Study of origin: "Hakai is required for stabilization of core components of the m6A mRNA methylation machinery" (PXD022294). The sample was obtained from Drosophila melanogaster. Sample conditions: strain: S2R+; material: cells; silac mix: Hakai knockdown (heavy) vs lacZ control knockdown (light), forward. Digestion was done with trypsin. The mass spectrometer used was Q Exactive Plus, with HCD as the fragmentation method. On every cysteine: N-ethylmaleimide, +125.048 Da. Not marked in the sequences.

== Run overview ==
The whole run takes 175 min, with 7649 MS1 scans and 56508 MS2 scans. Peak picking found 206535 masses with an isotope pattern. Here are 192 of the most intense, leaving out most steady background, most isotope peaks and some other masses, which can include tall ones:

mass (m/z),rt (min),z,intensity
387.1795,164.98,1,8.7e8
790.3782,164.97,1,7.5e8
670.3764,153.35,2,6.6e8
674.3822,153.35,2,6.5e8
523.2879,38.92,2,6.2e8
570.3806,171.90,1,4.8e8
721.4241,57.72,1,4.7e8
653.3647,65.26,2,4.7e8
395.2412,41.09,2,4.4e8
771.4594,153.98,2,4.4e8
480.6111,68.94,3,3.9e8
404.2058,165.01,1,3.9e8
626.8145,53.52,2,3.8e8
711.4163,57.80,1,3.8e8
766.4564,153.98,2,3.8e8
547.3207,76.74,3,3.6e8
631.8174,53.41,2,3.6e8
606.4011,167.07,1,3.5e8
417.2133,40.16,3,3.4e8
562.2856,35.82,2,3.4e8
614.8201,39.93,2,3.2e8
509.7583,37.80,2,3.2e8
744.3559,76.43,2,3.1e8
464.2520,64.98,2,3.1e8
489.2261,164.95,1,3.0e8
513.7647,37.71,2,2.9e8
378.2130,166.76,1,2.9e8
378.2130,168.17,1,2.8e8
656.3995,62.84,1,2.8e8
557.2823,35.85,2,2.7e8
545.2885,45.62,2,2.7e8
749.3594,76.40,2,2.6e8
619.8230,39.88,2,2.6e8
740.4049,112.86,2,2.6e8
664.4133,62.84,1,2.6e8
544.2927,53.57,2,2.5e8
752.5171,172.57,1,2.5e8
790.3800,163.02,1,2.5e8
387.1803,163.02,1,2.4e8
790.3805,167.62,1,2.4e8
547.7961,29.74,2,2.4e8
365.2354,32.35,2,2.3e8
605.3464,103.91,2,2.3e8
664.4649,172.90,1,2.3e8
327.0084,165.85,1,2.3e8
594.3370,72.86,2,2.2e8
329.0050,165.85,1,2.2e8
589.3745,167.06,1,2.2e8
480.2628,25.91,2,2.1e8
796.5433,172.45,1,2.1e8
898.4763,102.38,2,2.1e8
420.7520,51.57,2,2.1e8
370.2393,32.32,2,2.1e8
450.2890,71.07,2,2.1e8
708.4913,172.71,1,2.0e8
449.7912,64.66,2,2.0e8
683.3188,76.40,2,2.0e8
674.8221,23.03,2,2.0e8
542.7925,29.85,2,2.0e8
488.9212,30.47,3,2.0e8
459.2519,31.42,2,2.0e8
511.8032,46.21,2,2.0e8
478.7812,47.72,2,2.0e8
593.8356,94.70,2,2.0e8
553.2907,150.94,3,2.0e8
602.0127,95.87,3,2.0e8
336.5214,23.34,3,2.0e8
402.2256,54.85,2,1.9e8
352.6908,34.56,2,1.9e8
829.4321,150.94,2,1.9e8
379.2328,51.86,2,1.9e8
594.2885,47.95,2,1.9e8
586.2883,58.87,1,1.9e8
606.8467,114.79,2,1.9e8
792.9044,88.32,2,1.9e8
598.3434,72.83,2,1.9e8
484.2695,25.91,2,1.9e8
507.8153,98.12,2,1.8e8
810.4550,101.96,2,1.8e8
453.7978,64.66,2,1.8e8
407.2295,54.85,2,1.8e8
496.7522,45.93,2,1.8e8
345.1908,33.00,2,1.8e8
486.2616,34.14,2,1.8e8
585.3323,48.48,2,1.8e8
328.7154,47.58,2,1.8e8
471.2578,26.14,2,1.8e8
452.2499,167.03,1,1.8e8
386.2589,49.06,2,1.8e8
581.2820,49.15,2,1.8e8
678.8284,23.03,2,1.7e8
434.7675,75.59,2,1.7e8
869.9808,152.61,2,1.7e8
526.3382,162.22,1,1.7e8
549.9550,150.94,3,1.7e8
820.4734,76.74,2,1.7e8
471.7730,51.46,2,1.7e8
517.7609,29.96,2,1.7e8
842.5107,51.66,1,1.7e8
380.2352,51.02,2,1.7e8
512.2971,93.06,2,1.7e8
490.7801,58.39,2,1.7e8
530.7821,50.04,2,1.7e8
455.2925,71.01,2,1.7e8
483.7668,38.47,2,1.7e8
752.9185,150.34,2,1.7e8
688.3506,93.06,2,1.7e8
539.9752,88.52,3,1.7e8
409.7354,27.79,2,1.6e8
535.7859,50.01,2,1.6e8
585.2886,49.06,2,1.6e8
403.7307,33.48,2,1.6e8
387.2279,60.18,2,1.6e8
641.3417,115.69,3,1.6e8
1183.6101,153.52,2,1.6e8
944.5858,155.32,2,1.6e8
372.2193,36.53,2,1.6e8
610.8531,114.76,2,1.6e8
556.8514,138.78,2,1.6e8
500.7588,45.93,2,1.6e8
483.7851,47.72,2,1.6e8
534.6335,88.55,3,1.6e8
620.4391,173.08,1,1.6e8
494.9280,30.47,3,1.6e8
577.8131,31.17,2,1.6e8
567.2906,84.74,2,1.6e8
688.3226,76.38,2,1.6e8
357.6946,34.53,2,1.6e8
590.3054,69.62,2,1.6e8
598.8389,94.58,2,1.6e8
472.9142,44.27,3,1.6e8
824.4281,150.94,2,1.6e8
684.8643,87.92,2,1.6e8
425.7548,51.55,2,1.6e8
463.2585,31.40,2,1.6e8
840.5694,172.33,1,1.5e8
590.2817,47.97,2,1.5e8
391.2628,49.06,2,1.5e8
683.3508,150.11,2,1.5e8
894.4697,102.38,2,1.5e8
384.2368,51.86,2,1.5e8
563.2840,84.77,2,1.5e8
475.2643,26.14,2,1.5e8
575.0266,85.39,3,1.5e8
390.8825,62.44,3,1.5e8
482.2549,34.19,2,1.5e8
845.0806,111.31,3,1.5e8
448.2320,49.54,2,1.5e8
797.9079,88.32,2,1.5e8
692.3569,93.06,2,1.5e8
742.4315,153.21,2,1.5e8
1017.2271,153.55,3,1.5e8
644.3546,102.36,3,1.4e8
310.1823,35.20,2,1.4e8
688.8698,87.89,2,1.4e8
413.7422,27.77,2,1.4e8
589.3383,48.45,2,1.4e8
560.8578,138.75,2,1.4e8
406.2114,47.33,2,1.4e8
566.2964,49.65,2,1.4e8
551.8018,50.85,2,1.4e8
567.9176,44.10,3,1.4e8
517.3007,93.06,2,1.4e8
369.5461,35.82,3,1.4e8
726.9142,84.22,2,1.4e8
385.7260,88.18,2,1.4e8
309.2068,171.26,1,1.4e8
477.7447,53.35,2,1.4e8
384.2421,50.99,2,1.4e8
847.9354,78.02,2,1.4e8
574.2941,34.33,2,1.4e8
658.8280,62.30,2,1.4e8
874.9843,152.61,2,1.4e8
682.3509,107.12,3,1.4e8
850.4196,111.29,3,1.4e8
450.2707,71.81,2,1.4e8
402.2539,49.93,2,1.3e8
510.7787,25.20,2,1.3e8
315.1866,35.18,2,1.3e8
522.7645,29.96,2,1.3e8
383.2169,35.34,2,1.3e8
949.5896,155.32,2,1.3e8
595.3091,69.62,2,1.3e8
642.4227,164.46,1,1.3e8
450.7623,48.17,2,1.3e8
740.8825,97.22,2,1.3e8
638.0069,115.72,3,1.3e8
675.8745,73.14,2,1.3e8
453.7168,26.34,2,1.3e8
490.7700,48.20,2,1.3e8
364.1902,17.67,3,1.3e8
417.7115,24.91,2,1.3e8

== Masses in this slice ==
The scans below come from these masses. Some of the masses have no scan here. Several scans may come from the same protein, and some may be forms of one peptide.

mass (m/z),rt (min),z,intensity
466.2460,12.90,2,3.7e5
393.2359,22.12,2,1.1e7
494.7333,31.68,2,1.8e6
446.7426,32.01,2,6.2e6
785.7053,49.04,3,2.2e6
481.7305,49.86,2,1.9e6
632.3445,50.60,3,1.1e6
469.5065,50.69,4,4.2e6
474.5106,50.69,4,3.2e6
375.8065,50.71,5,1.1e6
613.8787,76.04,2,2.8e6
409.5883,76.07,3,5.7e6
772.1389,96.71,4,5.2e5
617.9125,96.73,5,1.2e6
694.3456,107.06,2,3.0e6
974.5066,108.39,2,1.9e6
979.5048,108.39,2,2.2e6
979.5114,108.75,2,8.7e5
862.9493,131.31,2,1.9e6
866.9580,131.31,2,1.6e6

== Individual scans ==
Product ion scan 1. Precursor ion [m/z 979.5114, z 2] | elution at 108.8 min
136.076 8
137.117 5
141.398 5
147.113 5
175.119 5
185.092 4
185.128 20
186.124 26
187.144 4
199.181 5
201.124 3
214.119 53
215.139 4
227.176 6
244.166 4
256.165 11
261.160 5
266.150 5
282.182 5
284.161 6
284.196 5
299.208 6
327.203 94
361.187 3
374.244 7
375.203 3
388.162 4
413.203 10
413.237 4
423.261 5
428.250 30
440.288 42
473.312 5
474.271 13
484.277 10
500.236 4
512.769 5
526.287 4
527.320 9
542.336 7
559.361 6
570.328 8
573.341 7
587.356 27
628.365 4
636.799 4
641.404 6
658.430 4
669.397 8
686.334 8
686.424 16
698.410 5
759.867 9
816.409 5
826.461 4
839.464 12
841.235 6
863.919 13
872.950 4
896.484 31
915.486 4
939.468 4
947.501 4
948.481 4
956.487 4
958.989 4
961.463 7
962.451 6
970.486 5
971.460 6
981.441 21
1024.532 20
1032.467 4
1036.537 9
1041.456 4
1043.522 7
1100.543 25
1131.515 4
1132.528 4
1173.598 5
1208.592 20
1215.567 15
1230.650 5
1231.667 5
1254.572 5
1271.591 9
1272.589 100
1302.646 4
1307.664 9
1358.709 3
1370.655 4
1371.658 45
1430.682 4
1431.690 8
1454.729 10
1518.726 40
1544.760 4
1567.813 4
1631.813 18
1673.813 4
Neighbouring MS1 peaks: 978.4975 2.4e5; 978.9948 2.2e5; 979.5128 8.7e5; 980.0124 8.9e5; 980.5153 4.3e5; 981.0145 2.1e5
Leading candidate: NVILFVGDGM[+15.9949]GPNTVTAAR[+10.0083]
Assignment confidence: 0.99
From: alkaline phosphatase (CG16771, A8E6R0)
Fragment annotation:
185.128,y1+
256.165,y2+
428.250,y4+
527.320,y5+
628.365,y6+
839.464,y8+
896.484,y9+
1043.522,y10+
1100.543,y11+
1215.567,y12+
1272.589,y13+
636.799,y13++
1371.658,y14+
686.334,y14++
1518.726,y15+
759.867,y15++
816.409,y16++
872.950,y17++
214.119,b2+
327.203,b3+
440.288,b4+
587.356,b5+
686.424,b6+
1431.690,b14+
1631.813,b16+
1036.537,y11-CH4SO+
1208.592,y13-CH4SO+
1254.572,y13-H2O+
1307.664,y14-CH4SO+
1454.729,y15-CH4SO+
1567.813,y16-CH4SO+
423.261,b4-NH3+
570.328,b5-NH3+
669.397,b6-NH3+
186.124,a2+
299.208,a3+
559.361,a5+
658.430,a6+
199.181,IL-CO internal
201.124,TV internal
227.176,IL internal
261.160,LF internal
374.244,ILF internal
473.312,VILF internal

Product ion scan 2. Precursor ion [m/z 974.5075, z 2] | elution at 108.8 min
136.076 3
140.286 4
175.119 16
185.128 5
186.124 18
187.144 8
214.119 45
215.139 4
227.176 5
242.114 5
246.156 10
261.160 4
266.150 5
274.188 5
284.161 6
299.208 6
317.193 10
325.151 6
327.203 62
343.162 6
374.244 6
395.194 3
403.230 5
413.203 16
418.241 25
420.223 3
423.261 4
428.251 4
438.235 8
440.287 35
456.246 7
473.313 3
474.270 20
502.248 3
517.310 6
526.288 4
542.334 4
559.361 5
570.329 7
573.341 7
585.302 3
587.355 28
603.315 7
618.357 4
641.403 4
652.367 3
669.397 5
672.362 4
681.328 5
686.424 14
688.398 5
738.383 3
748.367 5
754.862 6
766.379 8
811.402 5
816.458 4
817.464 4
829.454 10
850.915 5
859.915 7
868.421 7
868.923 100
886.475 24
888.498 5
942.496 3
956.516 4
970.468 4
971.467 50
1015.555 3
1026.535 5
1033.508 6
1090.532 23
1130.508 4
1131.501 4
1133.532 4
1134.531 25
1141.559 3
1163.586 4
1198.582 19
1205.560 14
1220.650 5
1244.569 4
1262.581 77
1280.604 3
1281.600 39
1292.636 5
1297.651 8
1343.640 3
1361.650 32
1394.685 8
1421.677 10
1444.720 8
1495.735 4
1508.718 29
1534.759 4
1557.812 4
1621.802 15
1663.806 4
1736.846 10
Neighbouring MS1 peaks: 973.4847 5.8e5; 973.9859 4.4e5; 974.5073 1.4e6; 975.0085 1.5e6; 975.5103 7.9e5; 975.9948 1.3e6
Relative to scan 1, the neutral mass is about 10.01 Da lighter. Shared peaks include scan 1's b2+, b3+, b4+, b5+ and b6+. Shifted by that mass: that scan's y1+ to 175.119, y2+ to 246.156, y4+ to 418.241, y5+ to 517.310, y6+ to 618.357.
Leading candidate: NVILFVGDGM[+15.9949]GPNTVTAAR
Assignment confidence: 0.99
From: alkaline phosphatase (CG16771, A8E6R0)
Fragment annotation:
175.119,y1+
246.156,y2+
317.193,y3+
418.241,y4+
517.310,y5+
618.357,y6+
829.454,y8+
886.475,y9+
1033.508,y10+
1090.532,y11+
1205.560,y12+
1262.581,y13+
1361.650,y14+
681.328,y14++
1508.718,y15+
754.862,y15++
1621.802,y16+
811.402,y16++
214.119,b2+
327.203,b3+
440.287,b4+
587.355,b5+
686.424,b6+
1026.535,y11-CH4SO+
1141.559,y12-CH4SO+
1198.582,y13-CH4SO+
1244.569,y13-H2O+
1297.651,y14-CH4SO+
1343.640,y14-H2O+
1444.720,y15-CH4SO+
1557.812,y16-CH4SO+
423.261,b4-NH3+
570.329,b5-NH3+
669.397,b6-NH3+
186.124,a2+
299.208,a3+
559.361,a5+
227.176,IL internal
261.160,LF internal
374.244,ILF internal
473.313,VILF internal

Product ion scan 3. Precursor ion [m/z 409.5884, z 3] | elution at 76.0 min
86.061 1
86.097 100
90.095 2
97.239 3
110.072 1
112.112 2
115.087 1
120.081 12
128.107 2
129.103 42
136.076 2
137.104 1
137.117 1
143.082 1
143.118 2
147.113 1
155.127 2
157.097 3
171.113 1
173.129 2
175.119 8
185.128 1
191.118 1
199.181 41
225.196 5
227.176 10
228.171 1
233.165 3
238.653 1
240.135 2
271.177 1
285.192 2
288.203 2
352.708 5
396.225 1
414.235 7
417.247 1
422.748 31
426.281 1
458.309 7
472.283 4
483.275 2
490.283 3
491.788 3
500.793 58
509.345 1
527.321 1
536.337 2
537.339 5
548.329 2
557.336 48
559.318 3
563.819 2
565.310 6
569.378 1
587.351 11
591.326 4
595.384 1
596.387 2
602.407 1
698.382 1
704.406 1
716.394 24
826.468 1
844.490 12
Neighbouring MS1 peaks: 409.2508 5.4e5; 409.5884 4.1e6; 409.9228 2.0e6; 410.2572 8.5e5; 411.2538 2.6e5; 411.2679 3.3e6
Leading candidate: ILGVKEEGLLR
Assignment confidence: 0.99
From: alkaline phosphatase (CG16771, A8E6R0)
Fragment annotation:
175.119,y1+
288.203,y2+
458.309,y4+
587.351,y5+
716.394,y6+
844.490,y7+
422.748,y7++
472.283,y8++
500.793,y9++
557.336,y10++
227.176,b2+
826.468,b8+
271.177,y2-NH3+
698.382,y6-H2O+
414.235,y7-NH3++
491.788,y9-H2O++
548.329,y10-H2O++
199.181,a2+
129.103,GV-CO internal
143.118,LG-CO internal
157.097,GV internal
171.113,LG internal
228.171,VK internal
285.192,GVK internal
86.097,immonium L/I

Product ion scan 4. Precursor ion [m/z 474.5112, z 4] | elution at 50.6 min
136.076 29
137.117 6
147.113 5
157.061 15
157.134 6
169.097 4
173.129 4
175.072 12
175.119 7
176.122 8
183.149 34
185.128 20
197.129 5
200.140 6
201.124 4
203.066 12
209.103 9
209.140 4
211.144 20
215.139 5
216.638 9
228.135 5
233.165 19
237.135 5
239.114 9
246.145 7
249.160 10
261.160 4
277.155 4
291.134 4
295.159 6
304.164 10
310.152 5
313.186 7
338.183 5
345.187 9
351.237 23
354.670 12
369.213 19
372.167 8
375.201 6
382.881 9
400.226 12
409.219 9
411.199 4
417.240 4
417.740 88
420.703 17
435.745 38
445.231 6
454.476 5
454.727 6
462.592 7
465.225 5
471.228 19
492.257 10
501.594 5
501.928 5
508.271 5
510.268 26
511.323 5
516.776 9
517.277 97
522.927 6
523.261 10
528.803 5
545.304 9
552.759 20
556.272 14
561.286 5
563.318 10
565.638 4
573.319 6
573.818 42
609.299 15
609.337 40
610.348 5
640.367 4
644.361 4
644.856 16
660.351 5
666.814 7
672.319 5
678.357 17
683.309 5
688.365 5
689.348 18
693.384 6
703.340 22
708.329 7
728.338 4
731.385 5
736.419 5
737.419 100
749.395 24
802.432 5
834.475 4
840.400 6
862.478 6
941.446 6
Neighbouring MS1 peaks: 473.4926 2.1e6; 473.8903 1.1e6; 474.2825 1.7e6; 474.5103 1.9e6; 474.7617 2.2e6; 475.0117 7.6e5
Leading candidate: VTHATPAALYAHVPDR[+10.0083]R[+10.0083]
Assignment confidence: 0.99
From: alkaline phosphatase (CG16771, A8E6R0)
Fragment annotation:
185.128,y1+
351.237,y2+
176.122,y2++
563.318,y4+
400.226,y6++
435.745,y7++
517.277,y8++
345.187,y8+++
573.818,y9++
382.881,y9+++
609.337,y10++
644.856,y11++
693.384,y12++
462.592,y12+++
565.638,y15+++
201.124,b2+
338.183,b3+
409.219,b4+
510.268,b5+
304.164,b6++
678.357,b7+
749.395,b8+
375.201,b8++
862.478,b9+
545.304,y4-H2O+
508.271,y8-H2O++
492.257,b5-H2O+
295.159,b6-H2O++
660.351,b7-H2O+
731.385,b8-H2O+
173.129,a2+
169.097,PA internal
197.129,VP internal
209.103,HA internal
209.140,HV-CO internal
237.135,HV internal
239.114,TH internal
249.160,LY-CO internal
277.155,LY internal
310.152,THA internal
372.167,YAH internal
411.199,THAT internal
136.076,immonium Y

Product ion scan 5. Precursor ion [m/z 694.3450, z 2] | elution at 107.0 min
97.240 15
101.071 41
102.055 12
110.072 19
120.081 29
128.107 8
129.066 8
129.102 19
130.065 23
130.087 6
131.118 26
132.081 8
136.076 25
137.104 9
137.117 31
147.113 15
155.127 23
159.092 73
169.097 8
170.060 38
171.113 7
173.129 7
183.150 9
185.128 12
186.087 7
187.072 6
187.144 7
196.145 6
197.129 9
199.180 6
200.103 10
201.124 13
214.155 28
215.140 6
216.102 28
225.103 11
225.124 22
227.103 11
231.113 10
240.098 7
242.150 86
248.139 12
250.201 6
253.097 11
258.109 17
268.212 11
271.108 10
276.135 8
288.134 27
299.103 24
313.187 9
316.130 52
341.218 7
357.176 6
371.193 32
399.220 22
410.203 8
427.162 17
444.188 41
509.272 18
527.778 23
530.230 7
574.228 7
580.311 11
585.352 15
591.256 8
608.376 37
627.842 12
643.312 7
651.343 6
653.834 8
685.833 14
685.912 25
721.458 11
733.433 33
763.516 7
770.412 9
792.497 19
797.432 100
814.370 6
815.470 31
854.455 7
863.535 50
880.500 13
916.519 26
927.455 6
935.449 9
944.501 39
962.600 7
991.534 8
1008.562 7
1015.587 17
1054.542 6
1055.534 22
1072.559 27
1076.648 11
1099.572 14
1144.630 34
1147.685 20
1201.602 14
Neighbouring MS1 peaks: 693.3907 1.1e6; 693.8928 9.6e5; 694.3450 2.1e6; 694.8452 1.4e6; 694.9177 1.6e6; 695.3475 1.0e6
Leading candidate: WEQFPDM[+15.9949]GLLK[+8.0142]
Assignment confidence: 0.99
From: alkaline phosphatase (CG16771, A8E6R0)
Fragment annotation:
155.127,y1+
268.212,y2+
585.352,y5+
797.432,y7+
399.220,y7++
944.501,y8+
1072.559,y9+
1201.602,y10+
316.130,b2+
444.188,b3+
591.256,b4+
137.117,y1-H2O+
250.201,y2-H2O+
733.433,y7-CH4SO+
880.500,y8-CH4SO+
1008.562,y9-CH4SO+
1054.542,y9-H2O+
1055.534,y9-NH3+
527.778,y9-H2O++
427.162,b3-NH3+
574.228,b4-NH3+
288.134,a2+
685.833,prec-NH3++
530.230,PDM[+15.9949]GL internal
643.312,PDM[+15.9949]GLL internal
101.071,immonium Q
102.055,immonium E
120.081,immonium F
159.092,immonium W

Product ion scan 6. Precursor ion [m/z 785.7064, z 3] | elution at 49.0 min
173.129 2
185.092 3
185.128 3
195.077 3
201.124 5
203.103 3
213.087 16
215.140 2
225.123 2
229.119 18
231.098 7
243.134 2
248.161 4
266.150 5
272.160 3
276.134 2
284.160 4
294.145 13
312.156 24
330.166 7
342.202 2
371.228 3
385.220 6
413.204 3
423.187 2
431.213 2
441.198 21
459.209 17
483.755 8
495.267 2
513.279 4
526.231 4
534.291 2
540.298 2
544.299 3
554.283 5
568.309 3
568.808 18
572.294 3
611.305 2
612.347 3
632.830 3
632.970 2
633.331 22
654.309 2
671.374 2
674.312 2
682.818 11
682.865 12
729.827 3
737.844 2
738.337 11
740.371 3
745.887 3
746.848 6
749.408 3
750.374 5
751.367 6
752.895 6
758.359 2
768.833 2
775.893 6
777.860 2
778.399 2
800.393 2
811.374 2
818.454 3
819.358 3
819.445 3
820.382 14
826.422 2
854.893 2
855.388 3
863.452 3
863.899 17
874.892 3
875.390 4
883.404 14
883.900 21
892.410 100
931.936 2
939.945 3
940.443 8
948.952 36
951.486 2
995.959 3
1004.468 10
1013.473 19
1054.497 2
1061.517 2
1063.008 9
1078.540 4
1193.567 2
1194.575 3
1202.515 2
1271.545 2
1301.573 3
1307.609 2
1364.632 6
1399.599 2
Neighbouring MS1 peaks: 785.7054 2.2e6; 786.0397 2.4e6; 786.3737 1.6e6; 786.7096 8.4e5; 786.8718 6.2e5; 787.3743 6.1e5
Leading candidate: ETVEIGSFQGNDQSNHVQHTK
Assignment confidence: 0.99
From: alkaline phosphatase (CG16771, A8E6R0)
Fragment annotation:
248.161,y2+
385.220,y3+
513.279,y4+
612.347,y5+
749.408,y6+
863.452,y7+
1078.540,y9+
1193.567,y10+
1307.609,y11+
654.309,y11++
1364.632,y12+
682.818,y12++
746.848,y13++
820.382,y14++
863.899,y15++
892.410,y16++
948.952,y17++
1013.473,y18++
1063.008,y19++
231.098,b2+
330.166,b3+
459.209,b4+
572.294,b5+
495.267,y4-H2O+
1061.517,y9-NH3+
674.312,y12-NH3++
737.844,y13-H2O++
738.337,y13-NH3++
811.374,y14-H2O++
854.893,y15-H2O++
855.388,y15-NH3++
883.404,y16-H2O++
883.900,y16-NH3++
939.945,y17-H2O++
940.443,y17-NH3++
1004.468,y18-H2O++
1054.497,y19-NH3++
213.087,b2-H2O+
312.156,b3-H2O+
441.198,b4-H2O+
554.283,b5-H2O+
611.305,b6-H2O+
203.103,a2+
431.213,a4+
544.299,a5+
173.129,TV-CO internal
201.124,TV internal
215.140,EI-CO internal
225.123,EI-H2O internal
229.119,VE internal
243.134,EI internal
276.134,FQ internal
342.202,VEI internal
1194.575,y10+ isotope

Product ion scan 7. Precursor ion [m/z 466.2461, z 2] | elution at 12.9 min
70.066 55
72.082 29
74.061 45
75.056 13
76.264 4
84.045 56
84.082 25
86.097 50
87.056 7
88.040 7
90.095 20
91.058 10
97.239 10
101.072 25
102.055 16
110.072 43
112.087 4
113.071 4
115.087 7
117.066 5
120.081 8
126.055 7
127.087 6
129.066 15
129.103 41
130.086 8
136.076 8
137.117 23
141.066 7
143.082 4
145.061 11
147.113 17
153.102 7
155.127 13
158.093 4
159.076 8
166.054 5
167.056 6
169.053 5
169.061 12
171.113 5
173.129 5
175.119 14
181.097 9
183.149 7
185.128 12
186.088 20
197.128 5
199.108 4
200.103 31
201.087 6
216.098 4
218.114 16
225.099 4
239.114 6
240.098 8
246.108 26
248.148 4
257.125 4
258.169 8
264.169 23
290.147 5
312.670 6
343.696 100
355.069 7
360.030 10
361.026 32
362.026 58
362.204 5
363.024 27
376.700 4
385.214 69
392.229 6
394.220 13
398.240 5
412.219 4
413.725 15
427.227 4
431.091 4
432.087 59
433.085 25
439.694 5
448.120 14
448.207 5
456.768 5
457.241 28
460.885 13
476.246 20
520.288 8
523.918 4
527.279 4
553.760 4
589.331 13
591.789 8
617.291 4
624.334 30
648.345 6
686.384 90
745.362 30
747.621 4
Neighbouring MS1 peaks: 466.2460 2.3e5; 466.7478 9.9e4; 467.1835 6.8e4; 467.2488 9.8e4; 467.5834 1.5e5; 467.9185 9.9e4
Leading candidate: SGTPINSQK
Assignment confidence: 0.99
From: alkaline phosphatase (CG16771, A8E6R0)
Fragment annotation:
147.113,y1+
362.204,y3+
476.246,y4+
589.331,y5+
686.384,y6+
343.696,y6++
394.220,y7++
145.061,b2+
246.108,b3+
129.103,y1-H2O+
130.086,y1-NH3+
385.214,y7-H2O++
413.725,y8-H2O++
117.066,a2+
218.114,a3+
457.241,prec-H2O++
412.219,PINS internal
70.066,immonium P
74.061,immonium T
84.045,immonium Q-NH3
84.082,immonium K-NH3
86.097,immonium L/I
87.056,immonium N
101.072,immonium Q

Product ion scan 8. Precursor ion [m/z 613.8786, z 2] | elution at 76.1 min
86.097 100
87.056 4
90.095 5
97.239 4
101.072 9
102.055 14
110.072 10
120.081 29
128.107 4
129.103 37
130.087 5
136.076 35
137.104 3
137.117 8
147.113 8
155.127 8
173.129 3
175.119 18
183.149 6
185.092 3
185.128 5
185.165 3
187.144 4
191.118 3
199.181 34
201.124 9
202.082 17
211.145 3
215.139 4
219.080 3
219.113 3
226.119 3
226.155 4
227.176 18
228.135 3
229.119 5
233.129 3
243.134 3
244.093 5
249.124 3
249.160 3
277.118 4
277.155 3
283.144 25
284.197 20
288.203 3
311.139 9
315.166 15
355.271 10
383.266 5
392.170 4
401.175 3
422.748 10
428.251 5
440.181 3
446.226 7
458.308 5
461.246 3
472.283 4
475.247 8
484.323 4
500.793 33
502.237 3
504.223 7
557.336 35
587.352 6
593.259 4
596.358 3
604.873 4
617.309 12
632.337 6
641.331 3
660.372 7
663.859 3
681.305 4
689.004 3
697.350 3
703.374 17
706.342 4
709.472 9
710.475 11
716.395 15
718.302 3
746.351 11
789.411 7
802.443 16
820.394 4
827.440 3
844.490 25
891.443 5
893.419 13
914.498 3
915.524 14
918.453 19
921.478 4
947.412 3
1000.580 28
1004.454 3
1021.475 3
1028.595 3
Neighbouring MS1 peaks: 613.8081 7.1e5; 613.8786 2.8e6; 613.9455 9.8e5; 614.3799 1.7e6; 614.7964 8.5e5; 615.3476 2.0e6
The same neutral mass as scan 3, at another charge and at about the same time. Shared peaks include that scan's y4+, y5+, y6+, y7+, y7++, y8++, y9++ and y10++.
Leading candidate: ILGVKEEGLLR
Assignment confidence: 0.99
From: alkaline phosphatase (CG16771, A8E6R0)
Fragment annotation:
175.119,y1+
288.203,y2+
458.308,y4+
587.352,y5+
716.395,y6+
844.490,y7+
422.748,y7++
472.283,y8++
1000.580,y9+
500.793,y9++
557.336,y10++
227.176,b2+
284.197,b3+
383.266,b4+
199.181,a2+
355.271,a4+
604.873,prec-H2O++
86.097,immonium L/I
102.055,immonium E

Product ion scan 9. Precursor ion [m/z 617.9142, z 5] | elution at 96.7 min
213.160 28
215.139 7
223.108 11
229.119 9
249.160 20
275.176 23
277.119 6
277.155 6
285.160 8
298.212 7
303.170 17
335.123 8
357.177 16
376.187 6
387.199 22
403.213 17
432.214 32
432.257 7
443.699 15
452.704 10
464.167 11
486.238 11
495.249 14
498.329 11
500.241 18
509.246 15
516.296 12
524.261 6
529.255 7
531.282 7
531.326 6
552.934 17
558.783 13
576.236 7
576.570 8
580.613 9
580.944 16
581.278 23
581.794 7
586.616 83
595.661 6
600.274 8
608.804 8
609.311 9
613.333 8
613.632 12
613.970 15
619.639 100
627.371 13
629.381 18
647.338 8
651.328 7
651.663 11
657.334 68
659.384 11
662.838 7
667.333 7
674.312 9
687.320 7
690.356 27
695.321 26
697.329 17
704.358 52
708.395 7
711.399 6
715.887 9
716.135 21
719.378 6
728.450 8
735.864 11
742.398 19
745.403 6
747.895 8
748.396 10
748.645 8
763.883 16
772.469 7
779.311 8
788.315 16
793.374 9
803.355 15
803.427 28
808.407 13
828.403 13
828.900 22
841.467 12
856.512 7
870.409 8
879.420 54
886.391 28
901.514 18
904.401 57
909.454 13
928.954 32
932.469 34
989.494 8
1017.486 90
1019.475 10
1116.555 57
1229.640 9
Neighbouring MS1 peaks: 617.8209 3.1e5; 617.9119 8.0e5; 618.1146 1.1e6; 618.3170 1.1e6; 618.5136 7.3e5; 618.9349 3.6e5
Leading candidate: SSDRLDETLVIVTADHSHSLTINGHPDR
Assignment confidence: 0.99
From: a variant or close relative of alkaline phosphatase (CG16771, A8E6R0)
Fragment annotation:
387.199,y3+
524.261,y4+
581.278,y5+
695.321,y6+
808.407,y7+
909.454,y8+
667.333,y12++
735.864,y13++
793.374,y14++
529.255,y14+++
828.900,y15++
552.934,y15+++
879.420,y16++
586.616,y16+++
928.954,y17++
619.639,y17+++
657.334,y18+++
690.356,y19+++
674.312,b6+
803.355,b7+
904.401,b8+
452.704,b8++
1017.486,b9+
509.246,b9++
1116.555,b10+
558.783,b10++
1229.640,b11+
613.970,b17+++
870.409,y16-H2O++
886.391,b8-H2O+
443.699,b8-H2O++
500.241,b9-H2O++
989.494,a9+
213.160,LV internal
215.139,TL internal
229.119,LD internal

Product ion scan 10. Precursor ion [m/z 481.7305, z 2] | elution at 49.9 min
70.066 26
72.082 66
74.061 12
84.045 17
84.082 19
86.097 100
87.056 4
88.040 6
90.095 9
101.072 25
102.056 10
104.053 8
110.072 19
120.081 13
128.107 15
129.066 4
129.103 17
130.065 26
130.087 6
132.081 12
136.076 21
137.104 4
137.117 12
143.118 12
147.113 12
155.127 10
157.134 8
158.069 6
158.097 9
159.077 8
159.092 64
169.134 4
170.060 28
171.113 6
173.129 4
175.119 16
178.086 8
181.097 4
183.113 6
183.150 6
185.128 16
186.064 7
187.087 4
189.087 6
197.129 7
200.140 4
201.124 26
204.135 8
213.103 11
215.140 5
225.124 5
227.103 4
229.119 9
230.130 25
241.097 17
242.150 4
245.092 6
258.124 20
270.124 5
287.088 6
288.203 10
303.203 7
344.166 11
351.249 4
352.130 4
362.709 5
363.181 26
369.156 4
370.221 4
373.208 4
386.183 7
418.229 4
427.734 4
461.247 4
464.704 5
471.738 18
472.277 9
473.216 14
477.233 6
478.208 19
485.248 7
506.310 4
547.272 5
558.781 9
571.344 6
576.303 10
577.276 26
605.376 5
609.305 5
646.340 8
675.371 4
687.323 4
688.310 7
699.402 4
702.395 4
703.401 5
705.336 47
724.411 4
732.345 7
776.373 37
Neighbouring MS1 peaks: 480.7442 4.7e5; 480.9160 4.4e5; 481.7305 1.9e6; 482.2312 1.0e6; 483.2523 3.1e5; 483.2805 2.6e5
Leading candidate: WAQVDGMR
Assignment confidence: 0.99
From: alkaline phosphatase (CG16771, A8E6R0)
Fragment annotation:
175.119,y1+
363.181,y3+
478.208,y4+
577.276,y5+
705.336,y6+
776.373,y7+
258.124,b2+
386.183,b3+
485.248,b4+
687.323,y6-H2O+
688.310,y6-NH3+
344.166,y6-H2O++
369.156,b3-NH3+
230.130,a2+
473.216,prec-NH3++
72.082,immonium V
84.045,immonium Q-NH3
88.040,immonium D
101.072,immonium Q
104.053,immonium M
159.092,immonium W

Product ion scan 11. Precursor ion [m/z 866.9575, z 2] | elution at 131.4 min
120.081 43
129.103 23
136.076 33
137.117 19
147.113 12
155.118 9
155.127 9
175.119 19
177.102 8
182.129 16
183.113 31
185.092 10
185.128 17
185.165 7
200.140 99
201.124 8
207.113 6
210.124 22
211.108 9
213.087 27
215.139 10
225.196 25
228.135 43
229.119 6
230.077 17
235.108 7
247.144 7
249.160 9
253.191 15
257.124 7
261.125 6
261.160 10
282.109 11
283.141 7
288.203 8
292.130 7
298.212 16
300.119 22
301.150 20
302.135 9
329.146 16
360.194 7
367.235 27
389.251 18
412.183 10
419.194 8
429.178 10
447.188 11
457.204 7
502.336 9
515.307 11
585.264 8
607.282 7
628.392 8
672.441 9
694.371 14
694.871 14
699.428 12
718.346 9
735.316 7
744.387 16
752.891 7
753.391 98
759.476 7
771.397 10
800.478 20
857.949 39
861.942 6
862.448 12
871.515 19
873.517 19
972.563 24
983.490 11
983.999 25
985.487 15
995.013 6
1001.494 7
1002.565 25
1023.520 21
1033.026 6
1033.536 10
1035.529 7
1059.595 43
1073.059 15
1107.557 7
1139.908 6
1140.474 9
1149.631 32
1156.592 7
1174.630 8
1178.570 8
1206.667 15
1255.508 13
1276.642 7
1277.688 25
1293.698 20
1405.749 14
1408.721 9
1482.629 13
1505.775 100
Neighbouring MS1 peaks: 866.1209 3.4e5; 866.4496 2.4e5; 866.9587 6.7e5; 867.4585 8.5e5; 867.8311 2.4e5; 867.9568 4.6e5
Leading candidate: QVPDSFSTATALFGGVK[+8.0142]
Assignment confidence: 0.98
From: alkaline phosphatase (CG16771, A8E6R0)
Fragment annotation:
155.127,y1+
515.307,y5+
628.392,y6+
699.428,y7+
800.478,y8+
871.515,y9+
972.563,y10+
1059.595,y11+
1206.667,y12+
1293.698,y13+
1408.721,y14+
1505.775,y15+
753.391,y15++
228.135,b2+
137.117,y1-H2O+
744.387,y15-H2O++
210.124,b2-H2O+
211.108,b2-NH3+
200.140,a2+
857.949,prec-H2O++
282.109,PDS-H2O internal
300.119,PDS internal
447.188,PDSF internal
120.081,immonium F

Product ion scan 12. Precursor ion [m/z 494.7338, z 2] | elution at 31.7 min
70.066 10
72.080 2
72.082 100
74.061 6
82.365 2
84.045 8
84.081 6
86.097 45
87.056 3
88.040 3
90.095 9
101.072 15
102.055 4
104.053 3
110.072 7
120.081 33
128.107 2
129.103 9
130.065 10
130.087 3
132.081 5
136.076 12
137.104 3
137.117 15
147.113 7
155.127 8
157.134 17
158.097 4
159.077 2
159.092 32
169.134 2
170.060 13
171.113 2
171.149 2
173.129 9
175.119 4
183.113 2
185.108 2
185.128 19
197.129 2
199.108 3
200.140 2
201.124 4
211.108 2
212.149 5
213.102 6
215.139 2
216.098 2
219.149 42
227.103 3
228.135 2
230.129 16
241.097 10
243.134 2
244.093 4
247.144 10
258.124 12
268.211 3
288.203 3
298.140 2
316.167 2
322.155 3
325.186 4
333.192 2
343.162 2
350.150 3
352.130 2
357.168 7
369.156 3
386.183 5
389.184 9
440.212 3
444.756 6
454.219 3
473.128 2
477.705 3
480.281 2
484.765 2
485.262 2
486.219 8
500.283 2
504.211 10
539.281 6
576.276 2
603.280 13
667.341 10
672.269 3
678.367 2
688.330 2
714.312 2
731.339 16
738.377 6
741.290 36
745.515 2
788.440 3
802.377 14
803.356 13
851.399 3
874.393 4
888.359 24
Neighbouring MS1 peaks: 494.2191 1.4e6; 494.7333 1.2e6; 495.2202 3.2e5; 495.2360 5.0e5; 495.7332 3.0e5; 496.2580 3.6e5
Compared with scan 10, this peptide measures about 26.01 Da heavier. The peaks in common include scan 10's b2+ and b3+. Moved by the same mass: scan 10's y3+ to 389.184, y4+ to 504.211, y5+ to 603.280, y6+ to 731.339, y7+ to 802.377.
Leading candidate: WAQVDGM[+15.9949]R[+10.0083]
Assignment confidence: 0.99
From: alkaline phosphatase (CG16771, A8E6R0)
Fragment annotation:
185.128,y1+
389.184,y3+
504.211,y4+
603.280,y5+
731.339,y6+
802.377,y7+
258.124,b2+
386.183,b3+
325.186,y3-CH4SO+
440.212,y4-CH4SO+
244.093,y4-NH3++
539.281,y5-CH4SO+
667.341,y6-CH4SO+
714.312,y6-NH3+
357.168,y6-H2O++
738.377,y7-CH4SO+
369.156,b3-NH3+
230.129,a2+
486.219,prec-NH3++
343.162,QVD internal
72.080,immonium V
84.045,immonium Q-NH3
88.040,immonium D
101.072,immonium Q
104.053,immonium M
159.092,immonium W

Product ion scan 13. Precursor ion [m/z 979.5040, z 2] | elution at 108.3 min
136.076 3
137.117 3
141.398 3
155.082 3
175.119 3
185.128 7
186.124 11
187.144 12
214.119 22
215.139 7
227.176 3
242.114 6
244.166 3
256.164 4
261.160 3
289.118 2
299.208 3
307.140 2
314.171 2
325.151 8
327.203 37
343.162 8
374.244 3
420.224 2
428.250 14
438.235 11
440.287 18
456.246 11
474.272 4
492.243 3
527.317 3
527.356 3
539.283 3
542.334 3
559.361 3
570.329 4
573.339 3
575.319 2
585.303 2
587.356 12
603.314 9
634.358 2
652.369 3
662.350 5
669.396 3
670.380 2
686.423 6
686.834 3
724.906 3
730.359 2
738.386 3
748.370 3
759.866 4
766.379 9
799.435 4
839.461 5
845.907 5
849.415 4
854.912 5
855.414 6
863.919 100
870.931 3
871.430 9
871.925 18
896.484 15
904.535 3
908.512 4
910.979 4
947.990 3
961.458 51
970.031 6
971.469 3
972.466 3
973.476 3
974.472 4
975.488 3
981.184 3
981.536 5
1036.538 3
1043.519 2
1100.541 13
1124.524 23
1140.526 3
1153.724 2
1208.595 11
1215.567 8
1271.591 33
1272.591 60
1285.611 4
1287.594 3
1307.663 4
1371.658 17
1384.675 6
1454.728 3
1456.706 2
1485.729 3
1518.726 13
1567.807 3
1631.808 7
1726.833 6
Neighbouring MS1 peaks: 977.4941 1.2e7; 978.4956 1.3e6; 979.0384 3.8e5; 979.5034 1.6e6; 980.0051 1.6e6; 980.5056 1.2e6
Same precursor as scan 1 and at about the same time. Shared peaks include scan 1's y9+, y10+, y11+, y12+, y13+, y14+, y15+ and y15++.
Leading candidate: NVILFVGDGM[+15.9949]GPNTVTAAR[+10.0083]
Assignment confidence: 0.99
From: alkaline phosphatase (CG16771, A8E6R0)
Fragment annotation:
185.128,y1+
256.164,y2+
428.250,y4+
527.317,y5+
839.461,y8+
896.484,y9+
1043.519,y10+
1100.541,y11+
1215.567,y12+
1272.591,y13+
1371.658,y14+
1518.726,y15+
759.866,y15++
214.119,b2+
327.203,b3+
440.287,b4+
587.356,b5+
686.423,b6+
1631.808,b16+
1036.538,y11-CH4SO+
1208.595,y13-CH4SO+
1307.663,y14-CH4SO+
1454.728,y15-CH4SO+
1567.807,y16-CH4SO+
570.329,b5-NH3+
669.396,b6-NH3+
186.124,a2+
299.208,a3+
559.361,a5+
374.244,ILF internal

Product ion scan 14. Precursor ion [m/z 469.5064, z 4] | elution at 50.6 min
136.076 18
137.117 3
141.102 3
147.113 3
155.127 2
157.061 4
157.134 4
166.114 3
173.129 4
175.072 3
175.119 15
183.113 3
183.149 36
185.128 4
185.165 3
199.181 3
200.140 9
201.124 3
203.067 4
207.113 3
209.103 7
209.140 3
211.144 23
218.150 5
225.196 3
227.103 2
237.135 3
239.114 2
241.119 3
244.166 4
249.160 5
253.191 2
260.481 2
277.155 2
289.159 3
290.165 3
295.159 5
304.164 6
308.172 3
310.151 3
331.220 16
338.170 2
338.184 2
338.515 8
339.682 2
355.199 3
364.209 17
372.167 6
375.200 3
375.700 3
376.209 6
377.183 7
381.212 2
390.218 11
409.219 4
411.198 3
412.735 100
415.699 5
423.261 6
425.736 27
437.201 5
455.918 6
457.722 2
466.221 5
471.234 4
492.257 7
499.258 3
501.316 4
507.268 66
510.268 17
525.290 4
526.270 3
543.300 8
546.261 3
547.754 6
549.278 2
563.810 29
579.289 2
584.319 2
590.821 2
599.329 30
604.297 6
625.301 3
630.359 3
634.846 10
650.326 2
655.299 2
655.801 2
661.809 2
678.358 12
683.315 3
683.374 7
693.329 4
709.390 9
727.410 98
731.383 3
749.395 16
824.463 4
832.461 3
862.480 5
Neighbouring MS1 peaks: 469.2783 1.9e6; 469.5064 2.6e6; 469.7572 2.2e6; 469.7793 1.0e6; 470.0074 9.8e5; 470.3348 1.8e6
Against scan 4, the neutral mass is about 20.02 Da lighter. Recurring here: scan 4's b3+, b4+, b5+, b6++, b7+, b8+, b8++ and b9+. Moved by the same mass, divided by the ion's charge: scan 4's y2+ to 331.220, y2++ to 166.114, y4+ to 543.300, y6++ to 390.218, y7++ to 425.736.
Leading candidate: VTHATPAALYAHVPDRR
Assignment confidence: 0.99
From: alkaline phosphatase (CG16771, A8E6R0)
Fragment annotation:
175.119,y1+
331.220,y2+
166.114,y2++
543.300,y4+
390.218,y6++
260.481,y6+++
425.736,y7++
507.268,y8++
338.515,y8+++
563.810,y9++
376.209,y9+++
599.329,y10++
634.846,y11++
683.374,y12++
455.918,y12+++
201.124,b2+
338.184,b3+
409.219,b4+
510.268,b5+
304.164,b6++
678.358,b7+
339.682,b7++
749.395,b8+
375.200,b8++
862.480,b9+
525.290,y4-H2O+
526.270,y4-NH3+
381.212,y6-H2O++
832.461,y7-H2O+
590.821,y10-NH3++
183.113,b2-H2O+
492.257,b5-H2O+
295.159,b6-H2O++
731.383,b8-H2O+
173.129,a2+
157.134,AL-CO internal
185.128,AL internal
209.103,HA internal
209.140,HV-CO internal
237.135,HV internal
239.114,TH internal
249.160,LY-CO internal
277.155,LY internal
308.172,AHV internal
310.151,THA internal
372.167,YAH internal
411.198,THAT internal
471.234,YAHV internal
136.076,immonium Y

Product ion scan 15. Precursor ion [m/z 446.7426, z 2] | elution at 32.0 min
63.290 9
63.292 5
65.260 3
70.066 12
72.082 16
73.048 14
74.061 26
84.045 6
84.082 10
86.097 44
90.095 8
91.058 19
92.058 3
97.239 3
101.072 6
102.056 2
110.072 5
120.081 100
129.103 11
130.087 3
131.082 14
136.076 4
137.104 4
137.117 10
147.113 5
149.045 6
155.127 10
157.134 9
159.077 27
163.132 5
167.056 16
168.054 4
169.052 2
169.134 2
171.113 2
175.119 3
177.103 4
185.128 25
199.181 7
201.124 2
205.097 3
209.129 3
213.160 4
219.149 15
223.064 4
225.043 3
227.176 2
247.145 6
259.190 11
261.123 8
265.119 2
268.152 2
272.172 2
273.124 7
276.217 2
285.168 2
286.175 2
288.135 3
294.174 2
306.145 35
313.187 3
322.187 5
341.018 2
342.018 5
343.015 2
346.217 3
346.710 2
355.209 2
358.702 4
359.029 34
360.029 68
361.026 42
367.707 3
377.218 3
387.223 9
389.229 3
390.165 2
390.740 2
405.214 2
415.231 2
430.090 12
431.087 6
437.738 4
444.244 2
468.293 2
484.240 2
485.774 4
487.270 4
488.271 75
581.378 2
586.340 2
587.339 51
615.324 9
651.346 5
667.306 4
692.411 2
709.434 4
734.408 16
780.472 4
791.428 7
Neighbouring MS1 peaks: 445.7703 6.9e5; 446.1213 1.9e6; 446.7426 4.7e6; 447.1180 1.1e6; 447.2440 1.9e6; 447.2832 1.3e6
Leading candidate: TGFVTTTR[+10.0083]
Assignment confidence: 0.99
From: alkaline phosphatase (CG16771, A8E6R0)
Fragment annotation:
185.128,y1+
286.175,y2+
387.223,y3+
488.271,y4+
587.339,y5+
294.174,y5++
734.408,y6+
367.707,y6++
791.428,y7+
159.077,b2+
306.145,b3+
405.214,b4+
285.168,y5-H2O++
358.702,y6-H2O++
288.135,b3-H2O+
74.061,a1+
131.082,a2+
377.218,a4+
437.738,prec-H2O++
177.103,GF-CO internal
201.124,VT internal
205.097,GF internal
219.149,FV-CO internal
247.145,FV internal
72.082,immonium V
120.081,immonium F

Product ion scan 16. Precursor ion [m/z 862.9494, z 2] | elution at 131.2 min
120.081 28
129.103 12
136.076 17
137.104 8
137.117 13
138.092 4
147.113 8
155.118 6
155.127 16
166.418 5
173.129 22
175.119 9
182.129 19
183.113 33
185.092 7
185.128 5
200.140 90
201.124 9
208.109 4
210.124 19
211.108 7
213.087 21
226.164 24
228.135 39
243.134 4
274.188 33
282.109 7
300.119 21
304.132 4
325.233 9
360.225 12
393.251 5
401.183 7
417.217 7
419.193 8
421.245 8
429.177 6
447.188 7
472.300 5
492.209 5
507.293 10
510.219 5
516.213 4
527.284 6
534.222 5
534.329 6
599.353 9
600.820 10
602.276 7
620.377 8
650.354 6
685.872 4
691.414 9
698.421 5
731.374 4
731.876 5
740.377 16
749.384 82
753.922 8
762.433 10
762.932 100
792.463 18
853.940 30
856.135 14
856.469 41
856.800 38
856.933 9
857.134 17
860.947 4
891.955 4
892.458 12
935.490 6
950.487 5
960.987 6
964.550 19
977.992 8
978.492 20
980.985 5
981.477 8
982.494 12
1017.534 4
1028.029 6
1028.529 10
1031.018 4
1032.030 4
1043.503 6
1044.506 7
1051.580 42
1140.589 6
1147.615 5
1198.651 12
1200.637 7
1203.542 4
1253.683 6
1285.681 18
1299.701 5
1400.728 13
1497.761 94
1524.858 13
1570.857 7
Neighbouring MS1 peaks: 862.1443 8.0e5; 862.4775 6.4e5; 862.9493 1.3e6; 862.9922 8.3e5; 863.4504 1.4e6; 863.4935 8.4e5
Against scan 11, the neutral mass is about 8.02 Da lighter. The peaks in common include that scan's b2+. Moved by the same mass: scan 11's y1+ to 147.113, y5+ to 507.293, y6+ to 620.377, y7+ to 691.414, y8+ to 792.463.
Leading candidate: QVPDSFSTATALFGGVK
Assignment confidence: 0.99
From: alkaline phosphatase (CG16771, A8E6R0)
Fragment annotation:
147.113,y1+
360.225,y4+
507.293,y5+
620.377,y6+
691.414,y7+
792.463,y8+
964.550,y10+
1051.580,y11+
1198.651,y12+
1285.681,y13+
1497.761,y15+
749.384,y15++
228.135,b2+
129.103,y1-H2O+
740.377,y15-H2O++
210.124,b2-H2O+
211.108,b2-NH3+
510.219,b5-NH3+
200.140,a2+
853.940,prec-H2O++
185.092,PD-CO internal
185.128,AL internal
213.087,PD internal
282.109,PDS-H2O internal
300.119,PDS internal
447.188,PDSF internal
534.222,PDSFS internal
120.081,immonium F

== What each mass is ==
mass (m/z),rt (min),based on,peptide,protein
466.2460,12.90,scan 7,SGTPINSQK,alkaline phosphatase (A8E6R0)
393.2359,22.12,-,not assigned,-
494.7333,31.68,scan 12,WAQVDGM[+15.9949]R[+10.0083],alkaline phosphatase (A8E6R0)
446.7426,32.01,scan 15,TGFVTTTR[+10.0083],alkaline phosphatase (A8E6R0)
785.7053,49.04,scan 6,ETVEIGSFQGNDQSNHVQHTK,alkaline phosphatase (A8E6R0)
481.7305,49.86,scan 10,WAQVDGMR,alkaline phosphatase (A8E6R0)
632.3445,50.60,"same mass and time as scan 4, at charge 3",VTHATPAALYAHVPDR[+10.0083]R[+10.0083],alkaline phosphatase (A8E6R0)
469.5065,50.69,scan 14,VTHATPAALYAHVPDRR,alkaline phosphatase (A8E6R0)
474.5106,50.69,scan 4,VTHATPAALYAHVPDR[+10.0083]R[+10.0083],alkaline phosphatase (A8E6R0)
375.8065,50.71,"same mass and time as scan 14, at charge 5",VTHATPAALYAHVPDRR,alkaline phosphatase (A8E6R0)
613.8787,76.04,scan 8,ILGVKEEGLLR,alkaline phosphatase (A8E6R0)
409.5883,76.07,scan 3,ILGVKEEGLLR,alkaline phosphatase (A8E6R0)
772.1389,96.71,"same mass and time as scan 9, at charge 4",SSDRLDETLVIVTADHSHSLTINGHPDR,a variant or close relative of alkaline phosphatase (A8E6R0)
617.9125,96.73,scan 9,SSDRLDETLVIVTADHSHSLTINGHPDR,a variant or close relative of alkaline phosphatase (A8E6R0)
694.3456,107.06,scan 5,WEQFPDM[+15.9949]GLLK[+8.0142],alkaline phosphatase (A8E6R0)
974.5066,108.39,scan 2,NVILFVGDGM[+15.9949]GPNTVTAAR,alkaline phosphatase (A8E6R0)
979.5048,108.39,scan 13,NVILFVGDGM[+15.9949]GPNTVTAAR[+10.0083],alkaline phosphatase (A8E6R0)
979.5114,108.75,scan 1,NVILFVGDGM[+15.9949]GPNTVTAAR[+10.0083],alkaline phosphatase (A8E6R0)
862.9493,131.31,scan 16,QVPDSFSTATALFGGVK,alkaline phosphatase (A8E6R0)
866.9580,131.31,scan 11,QVPDSFSTATALFGGVK[+8.0142],alkaline phosphatase (A8E6R0)

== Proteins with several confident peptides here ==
- Scans 1, 2, 3, 4, 5, 6, 7, 8, 9, 10, 11, 12, 13, 14, 15 and 16: 10 peptides of alkaline phosphatase (CG16771, A8E6R0) or of its close relatives.